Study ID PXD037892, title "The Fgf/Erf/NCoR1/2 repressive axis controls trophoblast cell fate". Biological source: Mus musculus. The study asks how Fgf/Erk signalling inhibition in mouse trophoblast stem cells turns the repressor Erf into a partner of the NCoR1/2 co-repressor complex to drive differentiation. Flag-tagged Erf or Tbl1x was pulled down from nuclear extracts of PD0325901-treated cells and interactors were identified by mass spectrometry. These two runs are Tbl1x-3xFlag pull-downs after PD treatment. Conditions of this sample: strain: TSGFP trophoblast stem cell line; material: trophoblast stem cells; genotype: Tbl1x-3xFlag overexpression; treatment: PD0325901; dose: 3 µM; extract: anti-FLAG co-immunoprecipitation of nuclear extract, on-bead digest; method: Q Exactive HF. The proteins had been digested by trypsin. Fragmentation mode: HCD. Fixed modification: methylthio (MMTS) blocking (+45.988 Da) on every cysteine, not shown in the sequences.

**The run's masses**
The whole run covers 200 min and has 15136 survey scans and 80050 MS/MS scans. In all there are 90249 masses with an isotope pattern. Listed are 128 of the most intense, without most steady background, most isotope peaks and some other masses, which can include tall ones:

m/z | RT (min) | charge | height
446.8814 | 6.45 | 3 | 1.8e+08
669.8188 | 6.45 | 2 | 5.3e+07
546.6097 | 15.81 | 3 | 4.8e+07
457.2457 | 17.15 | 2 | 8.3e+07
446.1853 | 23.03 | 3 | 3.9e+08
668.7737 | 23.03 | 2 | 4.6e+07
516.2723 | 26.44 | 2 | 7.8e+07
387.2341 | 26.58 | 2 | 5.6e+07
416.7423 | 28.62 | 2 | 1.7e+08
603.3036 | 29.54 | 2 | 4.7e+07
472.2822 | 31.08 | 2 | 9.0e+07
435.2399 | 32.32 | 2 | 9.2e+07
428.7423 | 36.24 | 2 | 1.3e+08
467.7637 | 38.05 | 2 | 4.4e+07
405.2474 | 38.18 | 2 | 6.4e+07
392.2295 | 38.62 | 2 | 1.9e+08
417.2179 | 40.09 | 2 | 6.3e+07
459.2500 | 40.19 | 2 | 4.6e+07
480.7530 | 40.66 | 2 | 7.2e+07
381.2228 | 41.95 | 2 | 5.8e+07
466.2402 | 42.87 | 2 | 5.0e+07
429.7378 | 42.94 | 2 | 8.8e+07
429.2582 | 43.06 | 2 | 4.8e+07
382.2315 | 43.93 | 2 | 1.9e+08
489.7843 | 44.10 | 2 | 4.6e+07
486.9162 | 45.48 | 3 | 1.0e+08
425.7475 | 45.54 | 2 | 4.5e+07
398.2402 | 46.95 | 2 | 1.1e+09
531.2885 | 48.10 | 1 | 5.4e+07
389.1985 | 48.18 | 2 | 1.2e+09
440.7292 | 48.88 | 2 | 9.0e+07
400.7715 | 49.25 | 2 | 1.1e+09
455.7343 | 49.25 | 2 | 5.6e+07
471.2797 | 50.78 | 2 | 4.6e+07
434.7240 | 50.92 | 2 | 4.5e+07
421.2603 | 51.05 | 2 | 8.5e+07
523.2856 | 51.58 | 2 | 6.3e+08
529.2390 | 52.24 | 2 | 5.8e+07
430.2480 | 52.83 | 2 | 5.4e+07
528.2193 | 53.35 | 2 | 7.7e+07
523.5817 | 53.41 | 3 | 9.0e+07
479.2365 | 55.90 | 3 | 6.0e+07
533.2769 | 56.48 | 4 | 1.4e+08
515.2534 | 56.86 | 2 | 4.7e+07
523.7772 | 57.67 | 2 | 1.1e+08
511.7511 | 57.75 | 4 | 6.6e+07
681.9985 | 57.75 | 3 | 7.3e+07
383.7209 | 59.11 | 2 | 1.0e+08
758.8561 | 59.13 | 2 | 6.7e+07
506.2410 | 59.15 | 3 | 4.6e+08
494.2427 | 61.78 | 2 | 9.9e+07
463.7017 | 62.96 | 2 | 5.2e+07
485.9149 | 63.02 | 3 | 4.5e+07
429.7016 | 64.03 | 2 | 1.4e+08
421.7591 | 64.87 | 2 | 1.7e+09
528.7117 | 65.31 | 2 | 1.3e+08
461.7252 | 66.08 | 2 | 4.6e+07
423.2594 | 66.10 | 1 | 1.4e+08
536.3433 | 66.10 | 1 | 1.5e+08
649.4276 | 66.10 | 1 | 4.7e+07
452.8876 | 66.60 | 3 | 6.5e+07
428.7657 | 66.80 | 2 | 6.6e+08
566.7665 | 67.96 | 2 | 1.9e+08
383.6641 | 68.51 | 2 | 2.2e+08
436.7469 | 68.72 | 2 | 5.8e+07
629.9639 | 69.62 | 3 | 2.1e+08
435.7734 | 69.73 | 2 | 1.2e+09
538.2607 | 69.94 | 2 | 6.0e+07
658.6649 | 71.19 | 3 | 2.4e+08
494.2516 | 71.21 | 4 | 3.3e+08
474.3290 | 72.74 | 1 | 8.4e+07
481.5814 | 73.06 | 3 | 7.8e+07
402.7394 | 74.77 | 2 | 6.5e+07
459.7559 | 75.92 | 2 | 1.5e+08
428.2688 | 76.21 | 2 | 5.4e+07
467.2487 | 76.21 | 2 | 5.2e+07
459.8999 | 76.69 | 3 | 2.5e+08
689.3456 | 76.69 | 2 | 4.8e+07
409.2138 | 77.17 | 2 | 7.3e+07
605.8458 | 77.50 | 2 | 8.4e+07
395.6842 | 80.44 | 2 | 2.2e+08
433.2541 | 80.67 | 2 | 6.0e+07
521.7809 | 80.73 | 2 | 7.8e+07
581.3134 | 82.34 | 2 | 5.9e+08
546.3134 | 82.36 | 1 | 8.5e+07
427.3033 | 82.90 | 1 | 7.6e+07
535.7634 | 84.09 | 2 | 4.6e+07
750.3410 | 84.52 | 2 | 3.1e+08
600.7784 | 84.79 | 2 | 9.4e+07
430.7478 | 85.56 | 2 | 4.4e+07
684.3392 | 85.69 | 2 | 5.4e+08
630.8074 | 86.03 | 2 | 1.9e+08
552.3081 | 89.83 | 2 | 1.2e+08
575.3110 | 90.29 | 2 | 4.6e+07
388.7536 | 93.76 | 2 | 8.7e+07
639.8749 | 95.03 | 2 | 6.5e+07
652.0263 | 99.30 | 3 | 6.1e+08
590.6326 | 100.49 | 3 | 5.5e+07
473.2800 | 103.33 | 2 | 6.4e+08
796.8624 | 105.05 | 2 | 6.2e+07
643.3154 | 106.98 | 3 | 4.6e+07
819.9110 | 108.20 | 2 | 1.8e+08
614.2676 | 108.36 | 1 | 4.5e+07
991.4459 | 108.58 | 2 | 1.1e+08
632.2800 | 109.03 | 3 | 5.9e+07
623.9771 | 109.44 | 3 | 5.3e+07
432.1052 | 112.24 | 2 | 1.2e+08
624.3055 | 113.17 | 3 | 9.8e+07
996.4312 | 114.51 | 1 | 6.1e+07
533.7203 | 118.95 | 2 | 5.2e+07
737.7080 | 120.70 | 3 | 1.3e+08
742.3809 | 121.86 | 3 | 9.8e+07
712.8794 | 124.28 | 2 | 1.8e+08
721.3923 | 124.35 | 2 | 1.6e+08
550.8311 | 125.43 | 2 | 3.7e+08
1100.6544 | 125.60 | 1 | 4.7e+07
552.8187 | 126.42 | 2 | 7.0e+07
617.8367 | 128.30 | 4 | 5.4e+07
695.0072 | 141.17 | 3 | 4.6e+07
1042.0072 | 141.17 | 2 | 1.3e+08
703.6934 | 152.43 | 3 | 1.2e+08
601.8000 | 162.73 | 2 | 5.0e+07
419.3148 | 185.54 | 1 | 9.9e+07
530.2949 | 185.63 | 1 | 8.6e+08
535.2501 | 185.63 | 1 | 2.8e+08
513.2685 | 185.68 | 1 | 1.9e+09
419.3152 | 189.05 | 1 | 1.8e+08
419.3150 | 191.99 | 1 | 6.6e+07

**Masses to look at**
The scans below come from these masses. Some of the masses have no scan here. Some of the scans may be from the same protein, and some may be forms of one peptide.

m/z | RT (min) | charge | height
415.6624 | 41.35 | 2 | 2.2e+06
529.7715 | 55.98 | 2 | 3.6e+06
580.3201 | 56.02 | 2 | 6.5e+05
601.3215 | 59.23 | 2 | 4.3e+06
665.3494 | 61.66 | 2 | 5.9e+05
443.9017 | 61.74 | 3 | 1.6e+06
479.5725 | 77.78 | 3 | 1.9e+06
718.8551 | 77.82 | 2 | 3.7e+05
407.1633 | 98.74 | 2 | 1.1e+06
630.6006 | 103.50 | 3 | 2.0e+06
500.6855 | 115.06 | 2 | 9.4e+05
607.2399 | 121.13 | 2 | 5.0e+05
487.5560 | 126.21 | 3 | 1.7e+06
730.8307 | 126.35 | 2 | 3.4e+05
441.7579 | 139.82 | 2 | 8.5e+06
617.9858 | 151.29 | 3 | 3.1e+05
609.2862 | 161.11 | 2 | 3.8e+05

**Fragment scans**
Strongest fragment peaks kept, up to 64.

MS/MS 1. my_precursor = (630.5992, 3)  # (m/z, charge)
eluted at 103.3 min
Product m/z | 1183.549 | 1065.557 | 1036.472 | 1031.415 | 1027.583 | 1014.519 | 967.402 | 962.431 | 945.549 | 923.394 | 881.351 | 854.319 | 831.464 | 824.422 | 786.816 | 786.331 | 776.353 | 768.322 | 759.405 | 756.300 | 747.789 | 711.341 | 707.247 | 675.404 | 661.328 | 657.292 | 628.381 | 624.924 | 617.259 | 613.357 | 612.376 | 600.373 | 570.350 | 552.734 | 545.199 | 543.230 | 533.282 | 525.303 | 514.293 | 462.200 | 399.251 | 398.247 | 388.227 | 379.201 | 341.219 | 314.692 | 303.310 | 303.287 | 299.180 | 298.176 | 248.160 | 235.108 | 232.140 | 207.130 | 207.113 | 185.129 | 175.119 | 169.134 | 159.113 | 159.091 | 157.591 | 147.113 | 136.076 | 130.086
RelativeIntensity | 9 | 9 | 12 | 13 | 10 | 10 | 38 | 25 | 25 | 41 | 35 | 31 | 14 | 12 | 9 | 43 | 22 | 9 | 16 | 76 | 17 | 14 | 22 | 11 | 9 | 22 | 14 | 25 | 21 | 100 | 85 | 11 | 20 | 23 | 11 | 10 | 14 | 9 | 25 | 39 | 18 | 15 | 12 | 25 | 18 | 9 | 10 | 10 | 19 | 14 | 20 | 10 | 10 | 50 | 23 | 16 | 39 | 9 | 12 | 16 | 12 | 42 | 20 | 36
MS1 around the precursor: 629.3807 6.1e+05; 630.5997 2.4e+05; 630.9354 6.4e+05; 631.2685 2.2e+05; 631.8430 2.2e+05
First choice: KGDQCEFLHEYDMTK
How sure: firm, 99%
Other candidates: none found
Protein: Cleavage and polyadenylation specificity factor subunit 4 (Cpsf4, E0CXT7)
Fragment ions: 130.086 -> y1-17, 136.076 -> imm Y, 147.113 -> y1, 248.160 -> y2, 379.201 -> y3, 462.200 -> y7^2, 545.199 -> int HEYD, 552.734 -> b9^2, 617.259 -> b10^2, 624.924 -> prec-17^3, 657.292 -> y5, 707.247 -> b6, 747.789 -> b12-17^2, 756.300 -> b12^2, 768.322 -> y6-18, 786.331 -> y6, 786.816 -> y12-17^2, 854.319 -> b7, 881.351 -> y14^2, 923.394 -> y7, 967.402 -> b8, 1036.472 -> y8, 1183.549 -> y9

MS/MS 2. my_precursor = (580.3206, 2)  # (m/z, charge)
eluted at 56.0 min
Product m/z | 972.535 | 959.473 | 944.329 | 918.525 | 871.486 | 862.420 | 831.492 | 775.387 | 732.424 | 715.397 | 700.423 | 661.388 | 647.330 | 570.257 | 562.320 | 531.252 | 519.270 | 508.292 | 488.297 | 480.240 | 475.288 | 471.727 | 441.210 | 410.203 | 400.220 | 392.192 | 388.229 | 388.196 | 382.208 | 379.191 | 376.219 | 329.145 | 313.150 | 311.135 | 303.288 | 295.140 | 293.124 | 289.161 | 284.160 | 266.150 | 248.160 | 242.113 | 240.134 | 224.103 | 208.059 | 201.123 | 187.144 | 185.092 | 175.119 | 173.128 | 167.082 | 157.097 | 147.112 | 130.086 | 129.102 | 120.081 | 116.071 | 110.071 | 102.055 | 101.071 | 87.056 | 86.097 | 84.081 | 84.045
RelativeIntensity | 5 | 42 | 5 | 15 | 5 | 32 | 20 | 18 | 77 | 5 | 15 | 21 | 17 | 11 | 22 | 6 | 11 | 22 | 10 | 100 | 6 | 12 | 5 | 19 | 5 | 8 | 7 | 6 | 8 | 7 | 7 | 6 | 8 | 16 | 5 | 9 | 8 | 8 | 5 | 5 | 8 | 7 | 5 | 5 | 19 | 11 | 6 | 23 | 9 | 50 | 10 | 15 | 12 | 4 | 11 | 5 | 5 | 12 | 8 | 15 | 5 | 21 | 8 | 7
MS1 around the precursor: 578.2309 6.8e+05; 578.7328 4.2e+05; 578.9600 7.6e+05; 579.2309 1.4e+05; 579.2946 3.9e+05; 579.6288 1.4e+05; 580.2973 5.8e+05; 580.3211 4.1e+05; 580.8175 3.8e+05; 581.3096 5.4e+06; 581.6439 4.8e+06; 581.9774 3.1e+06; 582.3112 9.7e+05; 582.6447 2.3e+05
First choice: SGPSVAVSVQTK
How sure: firm, 99%
Other candidates: none found
Protein: WW domain-binding protein 11 (Wbp11, Q923D5)
Fragment ions: 84.045 -> imm Q-17, 84.081 -> imm K-17, 101.071 -> imm Q, 129.102 -> y1-18, 130.086 -> y1-17, 147.112 -> y1, 224.103 -> b3-18, 242.113 -> b3, 248.160 -> y2, 266.150 -> int PSV-18, 284.160 -> int PSV, 311.135 -> b4-18, 329.145 -> b4, 376.219 -> y3, 410.203 -> b5-18, 475.288 -> y4, 508.292 -> y10^2, 562.320 -> y5, 661.388 -> y6, 715.397 -> y7-17, 732.424 -> y7, 831.492 -> y8, 918.525 -> y9
Likely also present: SLPSQQMVNR (2+, m/z 580.30): 175.119 -> y1, 201.123 -> b2, 289.161 -> y2, 388.229 -> y3, 519.270 -> y4, 647.330 -> y5, 775.387 -> y6, 862.420 -> y7, 959.473 -> y8

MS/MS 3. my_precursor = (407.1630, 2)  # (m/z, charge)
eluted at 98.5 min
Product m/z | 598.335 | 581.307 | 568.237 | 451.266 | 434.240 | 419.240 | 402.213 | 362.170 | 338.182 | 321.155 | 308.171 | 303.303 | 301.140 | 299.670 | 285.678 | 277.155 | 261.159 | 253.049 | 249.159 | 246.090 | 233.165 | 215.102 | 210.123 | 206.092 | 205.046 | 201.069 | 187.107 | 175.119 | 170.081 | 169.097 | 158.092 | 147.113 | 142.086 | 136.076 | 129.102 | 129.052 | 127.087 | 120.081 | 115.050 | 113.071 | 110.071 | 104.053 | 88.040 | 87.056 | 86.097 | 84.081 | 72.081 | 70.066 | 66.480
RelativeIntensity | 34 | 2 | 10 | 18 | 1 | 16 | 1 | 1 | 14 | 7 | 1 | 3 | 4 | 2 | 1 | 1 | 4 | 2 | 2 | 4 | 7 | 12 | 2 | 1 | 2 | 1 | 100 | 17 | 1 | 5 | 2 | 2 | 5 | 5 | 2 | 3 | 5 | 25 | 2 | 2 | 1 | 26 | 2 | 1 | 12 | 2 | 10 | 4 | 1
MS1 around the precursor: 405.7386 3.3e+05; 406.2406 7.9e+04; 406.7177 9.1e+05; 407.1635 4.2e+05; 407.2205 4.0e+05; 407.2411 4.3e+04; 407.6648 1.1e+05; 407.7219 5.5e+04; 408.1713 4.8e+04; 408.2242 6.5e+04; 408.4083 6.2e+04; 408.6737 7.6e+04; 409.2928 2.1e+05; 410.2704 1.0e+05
First choice: GGMCPFR
How sure: good, 95%
Other candidates: none found
Protein: Cleavage and polyadenylation specificity factor subunit 4 (Cpsf4, E0CXT7)
Fragment ions: 70.066 -> imm P, 87.056 -> a2, 104.053 -> imm M, 115.050 -> b2, 120.081 -> imm F, 158.092 -> y1-17, 175.119 -> y1, 246.090 -> b3, 402.213 -> y3-17, 419.240 -> y3, 568.237 -> y4

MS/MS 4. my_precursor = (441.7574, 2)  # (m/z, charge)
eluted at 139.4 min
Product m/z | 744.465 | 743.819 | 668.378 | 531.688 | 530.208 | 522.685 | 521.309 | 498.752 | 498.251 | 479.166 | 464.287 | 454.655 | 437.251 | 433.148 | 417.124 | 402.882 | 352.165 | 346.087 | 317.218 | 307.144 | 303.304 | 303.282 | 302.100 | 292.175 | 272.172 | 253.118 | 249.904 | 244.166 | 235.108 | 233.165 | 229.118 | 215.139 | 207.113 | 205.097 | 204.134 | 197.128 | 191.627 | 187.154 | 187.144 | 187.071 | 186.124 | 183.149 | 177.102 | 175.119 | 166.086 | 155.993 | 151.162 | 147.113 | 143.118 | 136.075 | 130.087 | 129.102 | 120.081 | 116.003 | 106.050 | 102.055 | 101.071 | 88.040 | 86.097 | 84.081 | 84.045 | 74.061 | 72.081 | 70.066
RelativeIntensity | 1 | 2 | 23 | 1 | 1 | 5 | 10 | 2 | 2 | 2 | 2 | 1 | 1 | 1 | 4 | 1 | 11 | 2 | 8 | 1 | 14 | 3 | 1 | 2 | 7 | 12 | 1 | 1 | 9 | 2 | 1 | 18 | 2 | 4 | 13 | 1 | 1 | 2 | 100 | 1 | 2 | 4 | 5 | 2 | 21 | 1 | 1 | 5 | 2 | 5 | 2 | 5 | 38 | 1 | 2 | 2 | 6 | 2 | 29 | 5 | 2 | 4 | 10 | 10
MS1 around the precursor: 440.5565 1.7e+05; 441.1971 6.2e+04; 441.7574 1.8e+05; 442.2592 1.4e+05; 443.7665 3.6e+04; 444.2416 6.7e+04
First choice: TLFGFLGK
How sure: firm, 99%
Other candidates: none found
Protein: Serine and arginine-rich splicing factor 11 (Srsf11, E9Q6E5)
Fragment ions: 74.061 -> a1, 84.081 -> imm K-17, 86.097 -> imm L/I, 120.081 -> imm F, 129.102 -> y1-18, 130.087 -> y1-17, 147.113 -> y1, 177.102 -> int FG-28, 186.124 -> y2-18, 187.144 -> a2, 197.128 -> b2-18, 204.134 -> y2, 205.097 -> int FG, 215.139 -> b2, 317.218 -> y3, 352.165 -> int FGF, 464.287 -> y4, 521.309 -> y5, 668.378 -> y6

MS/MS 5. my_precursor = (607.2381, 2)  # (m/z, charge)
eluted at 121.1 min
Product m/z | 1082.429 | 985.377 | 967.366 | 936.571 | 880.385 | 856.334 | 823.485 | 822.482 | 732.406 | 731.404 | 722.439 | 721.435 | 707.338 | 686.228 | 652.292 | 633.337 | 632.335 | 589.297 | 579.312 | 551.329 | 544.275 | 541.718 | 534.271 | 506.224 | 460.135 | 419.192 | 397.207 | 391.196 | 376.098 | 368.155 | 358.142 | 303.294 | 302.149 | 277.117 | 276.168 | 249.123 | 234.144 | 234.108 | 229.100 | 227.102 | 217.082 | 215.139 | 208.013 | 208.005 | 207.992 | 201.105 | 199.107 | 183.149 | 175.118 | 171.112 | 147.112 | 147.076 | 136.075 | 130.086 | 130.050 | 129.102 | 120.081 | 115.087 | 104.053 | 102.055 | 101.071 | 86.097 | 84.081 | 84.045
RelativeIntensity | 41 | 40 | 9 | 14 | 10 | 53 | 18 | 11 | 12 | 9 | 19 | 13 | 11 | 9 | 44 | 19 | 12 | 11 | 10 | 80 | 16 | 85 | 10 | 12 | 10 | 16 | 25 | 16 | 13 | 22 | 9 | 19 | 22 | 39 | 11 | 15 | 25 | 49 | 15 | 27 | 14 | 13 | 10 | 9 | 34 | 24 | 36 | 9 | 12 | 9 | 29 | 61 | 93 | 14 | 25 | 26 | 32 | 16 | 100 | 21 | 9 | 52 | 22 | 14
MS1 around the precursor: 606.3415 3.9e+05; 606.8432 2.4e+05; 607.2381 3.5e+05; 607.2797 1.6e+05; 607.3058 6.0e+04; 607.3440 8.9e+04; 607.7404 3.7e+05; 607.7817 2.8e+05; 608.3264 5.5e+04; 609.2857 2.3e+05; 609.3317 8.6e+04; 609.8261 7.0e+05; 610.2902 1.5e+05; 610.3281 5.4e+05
First choice: MPECYFYSK
How sure: firm, 99%
Other candidates: none found
Protein: Cleavage and polyadenylation specificity factor subunit 4 (Cpsf4, E0CXT7)
Fragment ions: 84.045 -> imm E-18, 84.081 -> imm K-17, 102.055 -> imm E, 104.053 -> imm M, 120.081 -> imm F, 129.102 -> y1-18, 130.086 -> y1-17, 136.075 -> imm Y, 147.112 -> y1, 201.105 -> a2, 229.100 -> b2, 234.144 -> y2, 358.142 -> b3, 376.098 -> int PEC, 397.207 -> y3, 460.135 -> int CYF, 541.718 -> y8^2, 544.275 -> y4, 686.228 -> int PECYF, 707.338 -> y5, 856.334 -> y6, 967.366 -> y7-18, 985.377 -> y7, 1082.429 -> y8

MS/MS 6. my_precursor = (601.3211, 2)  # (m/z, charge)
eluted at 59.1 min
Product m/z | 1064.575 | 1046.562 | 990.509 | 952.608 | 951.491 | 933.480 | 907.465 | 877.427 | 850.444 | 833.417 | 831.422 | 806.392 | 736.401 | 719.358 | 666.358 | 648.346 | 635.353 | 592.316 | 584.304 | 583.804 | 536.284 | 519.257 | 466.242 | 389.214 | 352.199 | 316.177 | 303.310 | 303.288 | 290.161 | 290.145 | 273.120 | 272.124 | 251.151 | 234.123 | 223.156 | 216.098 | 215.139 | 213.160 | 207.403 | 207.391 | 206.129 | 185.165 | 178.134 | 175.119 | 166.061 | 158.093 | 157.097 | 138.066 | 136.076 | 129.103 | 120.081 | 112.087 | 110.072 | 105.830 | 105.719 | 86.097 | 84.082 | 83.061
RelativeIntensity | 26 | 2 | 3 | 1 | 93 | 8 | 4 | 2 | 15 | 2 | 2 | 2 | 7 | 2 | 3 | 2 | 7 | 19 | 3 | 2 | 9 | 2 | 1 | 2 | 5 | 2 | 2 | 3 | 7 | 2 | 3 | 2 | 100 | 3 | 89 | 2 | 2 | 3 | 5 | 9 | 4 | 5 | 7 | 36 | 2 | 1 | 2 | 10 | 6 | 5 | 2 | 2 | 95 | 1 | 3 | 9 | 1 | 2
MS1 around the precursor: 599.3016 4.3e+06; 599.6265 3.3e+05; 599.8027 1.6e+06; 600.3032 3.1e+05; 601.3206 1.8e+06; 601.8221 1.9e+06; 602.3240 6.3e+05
First choice: HLTNTVFVDR
How sure: firm, 99%
Other candidates: none found
Protein: Serine and arginine-rich splicing factor 11 (Srsf11, E9Q6E5)
Fragment ions: 86.097 -> imm L/I, 110.072 -> imm H, 112.087 -> imm R-17, 120.081 -> imm F, 158.093 -> y1-17, 175.119 -> y1, 215.139 -> int LT, 216.098 -> int TN, 223.156 -> a2, 251.151 -> b2, 273.120 -> y2-17, 290.145 -> y2, 352.199 -> b3, 389.214 -> y3, 466.242 -> b4, 519.257 -> y4-17, 536.284 -> y4, 592.316 -> prec-18^2, 635.353 -> y5, 648.346 -> b6-18, 666.358 -> b6, 736.401 -> y6, 833.417 -> y7-17, 850.444 -> y7, 933.480 -> y8-18, 951.491 -> y8, 1046.562 -> y9-18, 1064.575 -> y9

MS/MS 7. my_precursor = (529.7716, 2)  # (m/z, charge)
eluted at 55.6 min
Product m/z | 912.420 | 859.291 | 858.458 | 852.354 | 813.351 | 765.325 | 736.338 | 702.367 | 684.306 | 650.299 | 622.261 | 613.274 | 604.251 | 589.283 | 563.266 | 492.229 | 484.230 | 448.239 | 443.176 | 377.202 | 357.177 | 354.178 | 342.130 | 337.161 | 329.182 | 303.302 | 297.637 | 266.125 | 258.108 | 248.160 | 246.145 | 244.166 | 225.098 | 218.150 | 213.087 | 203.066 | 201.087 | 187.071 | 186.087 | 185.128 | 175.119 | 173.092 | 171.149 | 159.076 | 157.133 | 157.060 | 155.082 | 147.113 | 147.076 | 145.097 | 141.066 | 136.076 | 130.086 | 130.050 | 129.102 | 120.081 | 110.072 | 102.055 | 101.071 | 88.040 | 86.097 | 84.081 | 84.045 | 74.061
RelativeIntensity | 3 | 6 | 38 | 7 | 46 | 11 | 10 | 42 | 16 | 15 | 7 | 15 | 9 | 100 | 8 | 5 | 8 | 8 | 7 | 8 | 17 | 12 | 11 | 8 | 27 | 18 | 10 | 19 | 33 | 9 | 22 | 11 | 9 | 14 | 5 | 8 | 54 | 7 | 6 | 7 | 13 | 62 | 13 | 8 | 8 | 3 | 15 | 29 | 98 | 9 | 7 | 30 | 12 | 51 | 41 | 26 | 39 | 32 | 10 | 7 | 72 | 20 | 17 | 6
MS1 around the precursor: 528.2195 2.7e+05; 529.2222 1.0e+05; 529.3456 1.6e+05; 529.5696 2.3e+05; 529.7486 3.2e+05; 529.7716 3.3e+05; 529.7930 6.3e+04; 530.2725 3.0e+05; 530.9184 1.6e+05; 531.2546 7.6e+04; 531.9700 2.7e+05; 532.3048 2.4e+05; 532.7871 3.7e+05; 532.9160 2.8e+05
First choice: AEGVIPDETK
How sure: firm, 99%
Other candidates: none found
Protein: Serine and arginine-rich splicing factor 11 (Srsf11, E9Q6E5)
Fragment ions: 74.061 -> imm T, 84.045 -> imm E-18, 84.081 -> imm K-17, 86.097 -> imm L/I, 88.040 -> imm D, 102.055 -> imm E, 129.102 -> y1-18, 130.086 -> y1-17, 147.113 -> y1, 173.092 -> a2, 201.087 -> b2, 248.160 -> y2, 258.108 -> b3, 329.182 -> a4, 342.130 -> int PDE, 357.177 -> b4, 377.202 -> y3, 443.176 -> int PDET, 492.229 -> y4, 589.283 -> y5, 702.367 -> y6, 858.458 -> y8

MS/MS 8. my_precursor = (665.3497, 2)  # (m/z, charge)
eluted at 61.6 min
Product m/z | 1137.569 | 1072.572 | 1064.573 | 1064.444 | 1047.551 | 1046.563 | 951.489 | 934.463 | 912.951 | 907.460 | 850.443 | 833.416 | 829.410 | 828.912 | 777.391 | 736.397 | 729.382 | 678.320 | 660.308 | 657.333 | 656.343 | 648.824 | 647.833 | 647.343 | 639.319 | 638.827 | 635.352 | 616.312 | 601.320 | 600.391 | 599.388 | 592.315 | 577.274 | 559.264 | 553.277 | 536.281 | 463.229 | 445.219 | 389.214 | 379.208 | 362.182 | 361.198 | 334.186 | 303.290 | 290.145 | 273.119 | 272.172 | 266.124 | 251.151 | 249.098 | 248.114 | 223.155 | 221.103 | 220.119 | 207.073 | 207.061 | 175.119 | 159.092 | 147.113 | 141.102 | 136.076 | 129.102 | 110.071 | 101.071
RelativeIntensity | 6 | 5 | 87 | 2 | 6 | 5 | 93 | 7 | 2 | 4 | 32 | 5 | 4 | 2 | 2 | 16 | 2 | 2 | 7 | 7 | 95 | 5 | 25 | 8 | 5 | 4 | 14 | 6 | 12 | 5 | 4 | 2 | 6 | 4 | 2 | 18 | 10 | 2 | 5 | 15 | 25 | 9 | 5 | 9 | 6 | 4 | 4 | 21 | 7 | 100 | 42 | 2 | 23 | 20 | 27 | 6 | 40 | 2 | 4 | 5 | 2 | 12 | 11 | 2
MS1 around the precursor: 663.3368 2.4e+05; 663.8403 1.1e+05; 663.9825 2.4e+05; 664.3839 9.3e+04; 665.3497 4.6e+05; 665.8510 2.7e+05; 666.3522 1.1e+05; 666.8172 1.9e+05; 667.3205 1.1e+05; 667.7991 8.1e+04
Compared with scan 6, this peptide measures about 128.06 Da heavier. Shared peaks include scan 6's y2, y3, y4, y5, y6, y7, y8 and y9. Shifted by that mass: that scan's b2 to 379.208 (b3 here).
First choice: QHLTNTVFVDR
How sure: firm, 99%
Other candidates: none found
Protein: Serine and arginine-rich splicing factor 11 (Srsf11, E9Q6E5)
Fragment ions: 101.071 -> a1, 110.071 -> imm H, 175.119 -> y1, 223.155 -> int HL-28, 248.114 -> b2-18, 249.098 -> b2-17, 251.151 -> int HL, 266.124 -> b2, 273.119 -> y2-17, 290.145 -> y2, 361.198 -> b3-18, 362.182 -> b3-17, 379.208 -> b3, 389.214 -> y3, 463.229 -> b4-17, 536.281 -> y4, 577.274 -> b5-17, 592.315 -> y10-18^2, 601.320 -> y10^2, 635.352 -> y5, 656.343 -> prec-18^2, 678.320 -> b6-17, 736.397 -> y6, 777.391 -> b7-17, 833.416 -> y7-17, 850.443 -> y7, 934.463 -> y8-17, 951.489 -> y8, 1046.563 -> y9-18, 1047.551 -> y9-17, 1064.573 -> y9, 1137.569 -> b10-18

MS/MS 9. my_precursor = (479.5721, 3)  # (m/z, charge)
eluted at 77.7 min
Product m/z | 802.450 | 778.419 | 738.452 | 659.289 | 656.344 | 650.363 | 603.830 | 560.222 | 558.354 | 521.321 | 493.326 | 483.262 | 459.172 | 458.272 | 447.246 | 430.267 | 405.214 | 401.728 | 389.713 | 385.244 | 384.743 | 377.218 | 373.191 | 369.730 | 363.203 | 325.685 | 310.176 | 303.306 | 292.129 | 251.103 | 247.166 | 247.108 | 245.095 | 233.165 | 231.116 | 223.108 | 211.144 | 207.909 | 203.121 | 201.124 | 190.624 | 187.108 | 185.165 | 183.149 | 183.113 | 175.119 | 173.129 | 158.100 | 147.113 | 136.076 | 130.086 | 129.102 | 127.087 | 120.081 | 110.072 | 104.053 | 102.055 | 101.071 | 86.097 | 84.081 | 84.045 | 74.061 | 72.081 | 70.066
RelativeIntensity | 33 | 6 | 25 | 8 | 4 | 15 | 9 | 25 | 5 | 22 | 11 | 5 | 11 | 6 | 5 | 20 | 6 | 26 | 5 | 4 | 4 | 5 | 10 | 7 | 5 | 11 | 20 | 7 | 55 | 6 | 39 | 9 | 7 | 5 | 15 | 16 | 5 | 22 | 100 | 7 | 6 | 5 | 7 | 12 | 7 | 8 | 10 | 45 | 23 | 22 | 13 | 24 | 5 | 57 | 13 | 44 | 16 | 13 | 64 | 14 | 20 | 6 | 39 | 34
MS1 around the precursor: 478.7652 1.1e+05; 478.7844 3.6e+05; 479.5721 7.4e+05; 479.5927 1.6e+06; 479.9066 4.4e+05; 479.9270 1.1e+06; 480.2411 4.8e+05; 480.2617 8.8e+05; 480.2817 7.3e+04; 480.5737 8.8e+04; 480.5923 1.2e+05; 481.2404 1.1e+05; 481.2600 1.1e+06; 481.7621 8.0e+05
First choice: GPRPLEQVTCYK
How sure: firm, 99%
Other candidates: none found
Protein: Cleavage and polyadenylation specificity factor subunit 4 (Cpsf4, E0CXT7)
Fragment ions: 70.066 -> imm P, 72.081 -> imm V, 74.061 -> y1^2, 84.045 -> imm E-18, 84.081 -> imm K-17, 86.097 -> imm L/I, 101.071 -> imm Q, 102.055 -> imm E, 127.087 -> a2, 129.102 -> y1-18, 130.086 -> y1-17, 136.076 -> imm Y, 147.113 -> y1, 310.176 -> y2, 325.685 -> b6^2, 389.713 -> b7^2, 459.172 -> y3, 493.326 -> a5, 521.321 -> b5, 560.222 -> y4, 650.363 -> b6, 659.289 -> y5, 778.419 -> b7

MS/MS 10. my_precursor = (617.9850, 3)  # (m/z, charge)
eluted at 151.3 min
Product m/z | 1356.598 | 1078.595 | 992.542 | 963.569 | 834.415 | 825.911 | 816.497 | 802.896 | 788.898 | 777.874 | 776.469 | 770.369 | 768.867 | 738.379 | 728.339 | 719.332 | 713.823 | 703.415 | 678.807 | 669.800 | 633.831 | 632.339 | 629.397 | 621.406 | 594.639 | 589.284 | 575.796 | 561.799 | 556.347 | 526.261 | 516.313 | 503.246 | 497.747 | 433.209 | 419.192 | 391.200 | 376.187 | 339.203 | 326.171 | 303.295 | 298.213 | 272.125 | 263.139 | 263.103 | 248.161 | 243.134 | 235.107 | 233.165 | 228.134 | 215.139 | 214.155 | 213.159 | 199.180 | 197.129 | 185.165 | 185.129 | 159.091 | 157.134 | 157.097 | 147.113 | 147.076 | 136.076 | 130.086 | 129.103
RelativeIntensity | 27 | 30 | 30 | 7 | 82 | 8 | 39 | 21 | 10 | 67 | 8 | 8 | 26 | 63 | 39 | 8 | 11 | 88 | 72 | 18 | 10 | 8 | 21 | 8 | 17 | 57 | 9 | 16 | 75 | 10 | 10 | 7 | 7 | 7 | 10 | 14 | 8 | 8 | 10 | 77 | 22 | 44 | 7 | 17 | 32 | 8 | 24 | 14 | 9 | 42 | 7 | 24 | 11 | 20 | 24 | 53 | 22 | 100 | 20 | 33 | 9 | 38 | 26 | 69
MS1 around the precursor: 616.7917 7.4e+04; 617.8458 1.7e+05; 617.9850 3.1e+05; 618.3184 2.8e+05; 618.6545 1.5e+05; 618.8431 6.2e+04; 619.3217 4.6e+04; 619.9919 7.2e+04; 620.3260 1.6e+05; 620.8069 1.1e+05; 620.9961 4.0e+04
First choice: ALIVVPYAEGVIPDETK with a calcium ion in place of two protons (+37.947 Da); the site is not settled
How sure: tentative, 40%
Other candidates: none found
Protein: Serine and arginine-rich splicing factor 11 (Srsf11, E9Q6E5), if the peptide is right
Fragment ions: 129.103 -> y1-18, 130.086 -> y1-17, 136.076 -> imm Y, 147.113 -> y1, 157.097 -> int GV, 157.134 -> a2, 185.129 -> b2, 185.165 -> int IV-28, 197.129 -> int VP, 213.159 -> int IV, 235.107 -> int YA, 248.161 -> y2, 298.213 -> b3, 326.171 -> int IPD, 589.284 -> y5, 669.800 -> y12-18^2, 678.807 -> y12^2, 719.332 -> y13-18^2, 728.339 -> y13^2, 768.867 -> y14-18^2, 777.874 -> y14^2, 834.415 -> y15^2, 1356.598 -> y12

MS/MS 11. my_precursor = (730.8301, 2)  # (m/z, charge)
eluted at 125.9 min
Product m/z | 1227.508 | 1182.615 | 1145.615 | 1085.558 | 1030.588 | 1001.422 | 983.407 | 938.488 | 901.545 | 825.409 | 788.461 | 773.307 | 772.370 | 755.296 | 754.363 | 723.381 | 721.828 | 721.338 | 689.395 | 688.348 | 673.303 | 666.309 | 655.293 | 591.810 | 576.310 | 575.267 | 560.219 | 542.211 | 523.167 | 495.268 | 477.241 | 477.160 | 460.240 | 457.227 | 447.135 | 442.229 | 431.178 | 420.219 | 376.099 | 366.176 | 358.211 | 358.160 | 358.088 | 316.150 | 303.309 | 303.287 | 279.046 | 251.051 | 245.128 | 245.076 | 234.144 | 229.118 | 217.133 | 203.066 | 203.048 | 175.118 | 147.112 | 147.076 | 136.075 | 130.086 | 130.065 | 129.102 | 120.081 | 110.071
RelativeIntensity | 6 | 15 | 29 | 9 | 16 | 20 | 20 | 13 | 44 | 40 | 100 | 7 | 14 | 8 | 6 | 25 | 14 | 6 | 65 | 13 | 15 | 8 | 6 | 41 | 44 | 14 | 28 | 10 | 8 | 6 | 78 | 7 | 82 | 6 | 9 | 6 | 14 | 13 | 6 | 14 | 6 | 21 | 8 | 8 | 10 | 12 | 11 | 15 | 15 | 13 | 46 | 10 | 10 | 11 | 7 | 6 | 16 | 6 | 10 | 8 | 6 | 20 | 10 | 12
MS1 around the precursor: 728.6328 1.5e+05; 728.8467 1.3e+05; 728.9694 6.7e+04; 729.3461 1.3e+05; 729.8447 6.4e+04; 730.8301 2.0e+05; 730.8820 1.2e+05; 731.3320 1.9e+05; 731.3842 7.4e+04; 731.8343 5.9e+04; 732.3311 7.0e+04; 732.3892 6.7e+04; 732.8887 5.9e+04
First choice: ECPFLHIDPESK
How sure: firm, 99%
Other candidates: none found
Protein: Cleavage and polyadenylation specificity factor subunit 4 (Cpsf4, E0CXT7)
Fragment ions: 110.071 -> imm H, 120.081 -> imm F, 129.102 -> y1-18, 130.086 -> y1-17, 147.112 -> y1, 234.144 -> y2, 251.051 -> a2, 279.046 -> b2, 358.088 -> b3-18, 358.211 -> int PFL, 366.176 -> int HID, 376.099 -> b3, 442.229 -> y4-18, 460.240 -> y4, 495.268 -> int PFLH, 523.167 -> b4, 575.267 -> y5, 591.810 -> y10^2, 666.309 -> y11^2, 688.348 -> y6, 721.828 -> prec-18^2, 723.381 -> int PFLHID, 755.296 -> b6-18, 773.307 -> b6, 825.409 -> y7, 938.488 -> y8, 983.407 -> b8-18, 1001.422 -> b8, 1085.558 -> y9, 1182.615 -> y10, 1227.508 -> b10
Likely also present: SDIDEIVLVGGSTR (2+, m/z 730.88): 175.118 -> y1, 203.066 -> b2, 316.150 -> b3, 420.219 -> y4, 431.178 -> b4, 477.241 -> y5, 560.219 -> b5, 576.310 -> y6, 673.303 -> b6, 689.395 -> y7, 772.370 -> b7, 788.461 -> y8, 901.545 -> y9, 1030.588 -> y10, 1145.615 -> y11

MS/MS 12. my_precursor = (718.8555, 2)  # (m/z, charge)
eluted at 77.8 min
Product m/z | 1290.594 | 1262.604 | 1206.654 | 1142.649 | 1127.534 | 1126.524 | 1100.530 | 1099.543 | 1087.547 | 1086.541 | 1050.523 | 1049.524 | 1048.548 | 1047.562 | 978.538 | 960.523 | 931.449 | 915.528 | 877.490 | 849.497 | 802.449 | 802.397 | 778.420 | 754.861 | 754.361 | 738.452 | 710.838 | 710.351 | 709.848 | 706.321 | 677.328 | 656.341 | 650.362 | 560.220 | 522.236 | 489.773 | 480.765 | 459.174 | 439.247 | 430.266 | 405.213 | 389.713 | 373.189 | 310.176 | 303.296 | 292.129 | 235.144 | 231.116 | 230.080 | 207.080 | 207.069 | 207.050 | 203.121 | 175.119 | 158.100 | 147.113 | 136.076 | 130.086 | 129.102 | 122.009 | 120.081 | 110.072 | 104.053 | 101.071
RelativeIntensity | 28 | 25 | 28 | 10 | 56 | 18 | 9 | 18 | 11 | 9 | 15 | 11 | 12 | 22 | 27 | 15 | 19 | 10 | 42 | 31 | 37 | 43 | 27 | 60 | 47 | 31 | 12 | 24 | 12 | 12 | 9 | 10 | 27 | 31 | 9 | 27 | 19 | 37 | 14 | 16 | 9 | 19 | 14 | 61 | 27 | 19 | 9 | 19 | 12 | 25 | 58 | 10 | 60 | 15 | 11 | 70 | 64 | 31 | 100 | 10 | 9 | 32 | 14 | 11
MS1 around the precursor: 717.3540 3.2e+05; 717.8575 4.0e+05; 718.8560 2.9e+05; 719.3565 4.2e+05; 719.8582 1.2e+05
The same neutral mass as scan 9, at another charge and at about the same time. Shared peaks include scan 9's b6, b7, b7^2, y1, y2, y3 and y4.
First choice: GPRPLEQVTCYK
How sure: firm, 99%
Other candidates: none found
Protein: Cleavage and polyadenylation specificity factor subunit 4 (Cpsf4, E0CXT7)
Fragment ions: 101.071 -> imm Q, 129.102 -> y1-18, 130.086 -> y1-17, 136.076 -> imm Y, 147.113 -> y1, 310.176 -> y2, 389.713 -> b7^2, 439.247 -> b8^2, 459.174 -> y3, 480.765 -> b9-18^2, 489.773 -> b9^2, 560.220 -> y4, 650.362 -> b6, 709.848 -> prec-18^2, 778.420 -> b7, 849.497 -> a8, 877.490 -> b8, 960.523 -> b9-18, 978.538 -> b9, 1099.543 -> a10, 1126.524 -> y9, 1127.534 -> b10, 1262.604 -> a11, 1290.594 -> b11

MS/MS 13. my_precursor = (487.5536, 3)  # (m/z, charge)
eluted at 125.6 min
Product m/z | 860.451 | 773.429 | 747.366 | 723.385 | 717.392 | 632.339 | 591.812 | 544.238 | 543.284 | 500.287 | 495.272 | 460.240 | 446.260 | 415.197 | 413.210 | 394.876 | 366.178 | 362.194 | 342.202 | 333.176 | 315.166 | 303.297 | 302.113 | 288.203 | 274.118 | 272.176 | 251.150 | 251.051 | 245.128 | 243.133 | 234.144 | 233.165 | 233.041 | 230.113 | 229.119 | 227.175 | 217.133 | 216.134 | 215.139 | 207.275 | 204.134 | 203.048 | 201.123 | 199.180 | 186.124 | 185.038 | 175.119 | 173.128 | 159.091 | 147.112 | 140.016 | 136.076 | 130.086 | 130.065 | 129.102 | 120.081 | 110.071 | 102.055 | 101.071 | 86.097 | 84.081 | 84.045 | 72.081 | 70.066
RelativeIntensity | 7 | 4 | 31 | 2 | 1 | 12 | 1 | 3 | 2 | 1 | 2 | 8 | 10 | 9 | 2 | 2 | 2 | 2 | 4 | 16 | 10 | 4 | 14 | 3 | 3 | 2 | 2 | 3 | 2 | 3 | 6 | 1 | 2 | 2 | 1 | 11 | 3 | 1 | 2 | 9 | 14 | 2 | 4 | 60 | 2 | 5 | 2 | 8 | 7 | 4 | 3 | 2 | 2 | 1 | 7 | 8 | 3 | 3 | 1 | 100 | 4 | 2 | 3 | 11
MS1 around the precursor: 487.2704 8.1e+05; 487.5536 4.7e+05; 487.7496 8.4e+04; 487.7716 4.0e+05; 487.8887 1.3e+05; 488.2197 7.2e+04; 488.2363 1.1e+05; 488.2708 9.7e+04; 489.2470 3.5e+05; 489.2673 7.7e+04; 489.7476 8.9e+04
The same neutral mass as scan 11, at another charge and at about the same time. Shared peaks include that scan's y1, y2, y4 and y10^2.
First choice: ECPFLHIDPESK
How sure: good, 90%
Other candidates: none found
Protein: Cleavage and polyadenylation specificity factor subunit 4 (Cpsf4, E0CXT7)
Fragment ions: 70.066 -> imm P, 84.045 -> imm E-18, 84.081 -> imm K-17, 86.097 -> imm L/I, 102.055 -> a1, 110.071 -> imm H, 120.081 -> imm F, 129.102 -> y1-18, 130.086 -> y1-17, 147.112 -> y1, 216.134 -> y2-18, 234.144 -> y2, 251.051 -> a2, 366.178 -> int HID, 394.876 -> y10^3, 413.210 -> y7^2, 460.240 -> y4, 495.272 -> int PFLH, 543.284 -> y9^2, 591.812 -> y10^2, 723.385 -> int PFLHID
Likely also present: LLDWIEGK (2+, m/z 487.27): 204.134 -> y2, 227.175 -> b2, 333.176 -> y3, 342.202 -> b3, 446.260 -> y4, 632.339 -> y5, 747.366 -> y6, 860.451 -> y7

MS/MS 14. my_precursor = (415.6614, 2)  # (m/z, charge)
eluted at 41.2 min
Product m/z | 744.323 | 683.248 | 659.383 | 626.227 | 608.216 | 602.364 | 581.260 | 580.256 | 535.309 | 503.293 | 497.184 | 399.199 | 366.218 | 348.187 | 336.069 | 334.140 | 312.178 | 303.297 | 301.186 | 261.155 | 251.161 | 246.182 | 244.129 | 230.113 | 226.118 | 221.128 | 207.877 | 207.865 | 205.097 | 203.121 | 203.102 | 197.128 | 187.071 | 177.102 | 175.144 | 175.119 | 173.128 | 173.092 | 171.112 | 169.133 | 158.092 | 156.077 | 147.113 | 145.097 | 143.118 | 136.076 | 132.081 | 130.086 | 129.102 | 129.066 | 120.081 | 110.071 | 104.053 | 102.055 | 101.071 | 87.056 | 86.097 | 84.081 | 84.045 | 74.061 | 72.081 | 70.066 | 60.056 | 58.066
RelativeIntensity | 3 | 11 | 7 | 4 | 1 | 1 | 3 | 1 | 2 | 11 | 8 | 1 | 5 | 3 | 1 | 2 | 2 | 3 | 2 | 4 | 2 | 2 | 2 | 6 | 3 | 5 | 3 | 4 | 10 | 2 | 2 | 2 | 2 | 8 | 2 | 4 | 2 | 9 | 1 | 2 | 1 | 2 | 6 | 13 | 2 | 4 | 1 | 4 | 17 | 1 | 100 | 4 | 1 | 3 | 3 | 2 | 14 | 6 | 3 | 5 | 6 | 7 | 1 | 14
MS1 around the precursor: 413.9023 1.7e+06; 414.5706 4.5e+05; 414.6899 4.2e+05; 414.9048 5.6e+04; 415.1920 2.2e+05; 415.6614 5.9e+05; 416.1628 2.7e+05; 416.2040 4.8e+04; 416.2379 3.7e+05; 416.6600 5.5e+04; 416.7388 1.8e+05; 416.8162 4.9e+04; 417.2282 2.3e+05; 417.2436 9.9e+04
First choice: FGECSNK
How sure: firm, 99%
Other candidates: none found
Protein: Cleavage and polyadenylation specificity factor subunit 4 (Cpsf4, E0CXT7)
Fragment ions: 84.045 -> imm E-18, 84.081 -> imm K-17, 87.056 -> imm N, 102.055 -> imm E, 120.081 -> imm F, 129.102 -> y1-18, 130.086 -> y1-17, 147.113 -> y1, 177.102 -> a2, 187.071 -> int GE, 205.097 -> b2, 244.129 -> y2-17, 261.155 -> y2, 334.140 -> b3, 336.069 -> int GEC, 348.187 -> y3, 497.184 -> y4, 608.216 -> y5-18, 626.227 -> y5, 683.248 -> y6

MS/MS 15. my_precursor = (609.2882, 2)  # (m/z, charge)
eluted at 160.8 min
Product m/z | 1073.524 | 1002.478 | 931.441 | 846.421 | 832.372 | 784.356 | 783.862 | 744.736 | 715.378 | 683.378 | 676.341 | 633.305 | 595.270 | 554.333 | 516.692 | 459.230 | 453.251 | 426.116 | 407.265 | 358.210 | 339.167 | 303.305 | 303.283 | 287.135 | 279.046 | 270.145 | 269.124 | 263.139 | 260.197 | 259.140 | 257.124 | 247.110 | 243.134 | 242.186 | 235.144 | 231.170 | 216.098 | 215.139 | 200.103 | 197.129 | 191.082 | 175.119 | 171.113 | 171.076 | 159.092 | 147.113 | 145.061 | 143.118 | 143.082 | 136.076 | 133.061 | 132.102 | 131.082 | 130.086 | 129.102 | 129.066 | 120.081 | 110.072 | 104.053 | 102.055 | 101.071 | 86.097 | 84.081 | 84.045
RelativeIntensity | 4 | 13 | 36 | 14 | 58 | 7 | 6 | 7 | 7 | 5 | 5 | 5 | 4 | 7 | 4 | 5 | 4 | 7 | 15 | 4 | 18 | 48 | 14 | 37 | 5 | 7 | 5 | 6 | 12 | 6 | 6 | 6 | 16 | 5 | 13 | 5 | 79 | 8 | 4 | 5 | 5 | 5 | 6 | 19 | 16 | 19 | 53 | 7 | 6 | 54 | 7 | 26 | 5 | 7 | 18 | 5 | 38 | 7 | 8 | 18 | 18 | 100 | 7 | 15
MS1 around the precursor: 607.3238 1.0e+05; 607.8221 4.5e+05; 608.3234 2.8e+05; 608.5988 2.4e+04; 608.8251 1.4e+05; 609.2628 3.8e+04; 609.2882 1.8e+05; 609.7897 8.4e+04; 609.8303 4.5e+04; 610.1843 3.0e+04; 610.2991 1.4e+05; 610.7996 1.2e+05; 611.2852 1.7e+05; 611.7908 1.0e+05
First choice: SGAAVCEFFLK
How sure: firm, 99%
Other candidates: none found
Protein: Cleavage and polyadenylation specificity factor subunit 4 (Cpsf4, E0CXT7)
Fragment ions: 84.045 -> imm E-18, 84.081 -> imm K-17, 86.097 -> imm L/I, 101.071 -> int GA-28, 102.055 -> imm E, 120.081 -> imm F, 129.066 -> int GA, 129.102 -> y1-18, 130.086 -> y1-17, 143.082 -> int AA, 143.118 -> int AV-28, 145.061 -> b2, 147.113 -> y1, 171.113 -> int AV, 200.103 -> int GAA, 216.098 -> b3, 242.186 -> y2-18, 259.140 -> a4, 260.197 -> y2, 269.124 -> b4-18, 279.046 -> int CE, 287.135 -> b4, 407.265 -> y3, 426.116 -> int CEF, 554.333 -> y4, 683.378 -> y5, 832.372 -> y6, 931.441 -> y7, 1002.478 -> y8, 1073.524 -> y9

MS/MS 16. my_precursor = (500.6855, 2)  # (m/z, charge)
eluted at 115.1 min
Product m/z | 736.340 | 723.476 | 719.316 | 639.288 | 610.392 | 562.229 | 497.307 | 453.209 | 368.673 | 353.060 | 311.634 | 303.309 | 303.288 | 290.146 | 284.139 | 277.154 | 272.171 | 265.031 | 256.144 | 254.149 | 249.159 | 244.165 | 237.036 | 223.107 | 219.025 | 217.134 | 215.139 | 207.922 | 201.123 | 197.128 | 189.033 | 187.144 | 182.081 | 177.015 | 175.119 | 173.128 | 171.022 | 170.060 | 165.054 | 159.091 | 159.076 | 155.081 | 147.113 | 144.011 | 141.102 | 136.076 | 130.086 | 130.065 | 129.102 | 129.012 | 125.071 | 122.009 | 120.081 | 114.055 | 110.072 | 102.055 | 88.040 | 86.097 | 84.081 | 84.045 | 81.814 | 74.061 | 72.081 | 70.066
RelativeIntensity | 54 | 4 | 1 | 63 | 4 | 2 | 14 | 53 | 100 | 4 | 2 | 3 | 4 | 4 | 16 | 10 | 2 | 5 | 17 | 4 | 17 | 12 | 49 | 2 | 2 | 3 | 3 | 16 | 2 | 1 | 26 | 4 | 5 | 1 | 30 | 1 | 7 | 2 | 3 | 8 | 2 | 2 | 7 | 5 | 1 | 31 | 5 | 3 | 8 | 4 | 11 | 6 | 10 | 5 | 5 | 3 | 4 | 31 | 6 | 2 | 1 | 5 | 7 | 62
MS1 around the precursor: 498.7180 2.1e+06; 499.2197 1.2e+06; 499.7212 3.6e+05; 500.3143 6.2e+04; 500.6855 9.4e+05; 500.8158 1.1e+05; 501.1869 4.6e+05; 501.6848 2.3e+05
First choice: DCPWYDR
How sure: good, 95%
Other candidates: none found
Protein: Cleavage and polyadenylation specificity factor subunit 4 (Cpsf4, E0CXT7)
Fragment ions: 70.066 -> imm P, 88.040 -> a1, 136.076 -> imm Y, 159.091 -> imm W, 175.119 -> y1, 237.036 -> a2, 256.144 -> int PW-28, 265.031 -> b2, 284.139 -> int PW, 290.146 -> y2, 311.634 -> y4-17^2, 368.673 -> y5^2, 453.209 -> y3, 562.229 -> int PWYD, 639.288 -> y4, 719.316 -> y5-17, 736.340 -> y5

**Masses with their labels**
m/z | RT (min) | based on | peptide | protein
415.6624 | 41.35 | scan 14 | FGECSNK | Cpsf4
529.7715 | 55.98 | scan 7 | AEGVIPDETK | Srsf11
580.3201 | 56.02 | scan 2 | SGPSVAVSVQTK | Wbp11
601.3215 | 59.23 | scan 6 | HLTNTVFVDR | Srsf11
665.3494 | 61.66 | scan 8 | QHLTNTVFVDR | Srsf11
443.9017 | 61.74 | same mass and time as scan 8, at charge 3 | QHLTNTVFVDR | Srsf11
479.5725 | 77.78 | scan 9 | GPRPLEQVTCYK | Cpsf4
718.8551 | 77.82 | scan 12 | GPRPLEQVTCYK | Cpsf4
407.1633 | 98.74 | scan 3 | GGMCPFR | Cpsf4
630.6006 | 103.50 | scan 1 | KGDQCEFLHEYDMTK | Cpsf4
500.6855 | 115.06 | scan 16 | DCPWYDR | Cpsf4
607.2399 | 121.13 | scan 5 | MPECYFYSK | Cpsf4
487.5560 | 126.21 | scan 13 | ECPFLHIDPESK | Cpsf4
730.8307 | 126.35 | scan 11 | ECPFLHIDPESK | Cpsf4
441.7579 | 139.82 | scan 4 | TLFGFLGK | Srsf11
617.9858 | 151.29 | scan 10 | ALIVVPYAEGVIPDETK with a calcium ion in place of two protons (+37.947 Da); the site is not settled (only a guess) | Srsf11, if the peptide is right
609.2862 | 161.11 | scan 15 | SGAAVCEFFLK | Cpsf4

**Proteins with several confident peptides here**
- Scans 1, 3, 5, 9, 11, 12, 13, 14, 15 and 16: 8 peptides of Cleavage and polyadenylation specificity factor subunit 4 (Cpsf4, E0CXT7). These scans cover residues 36-46, 52-58, 78-120, 123-129 and 236-247 of its 269 residues.
- Scans 4, 6, 7 and 8: 4 peptides of Serine and arginine-rich splicing factor 11 (Srsf11, E9Q6E5). These scans cover residues 79-86, 121-131 and 139-148 of its 511 residues. Scan 10 may belong here too.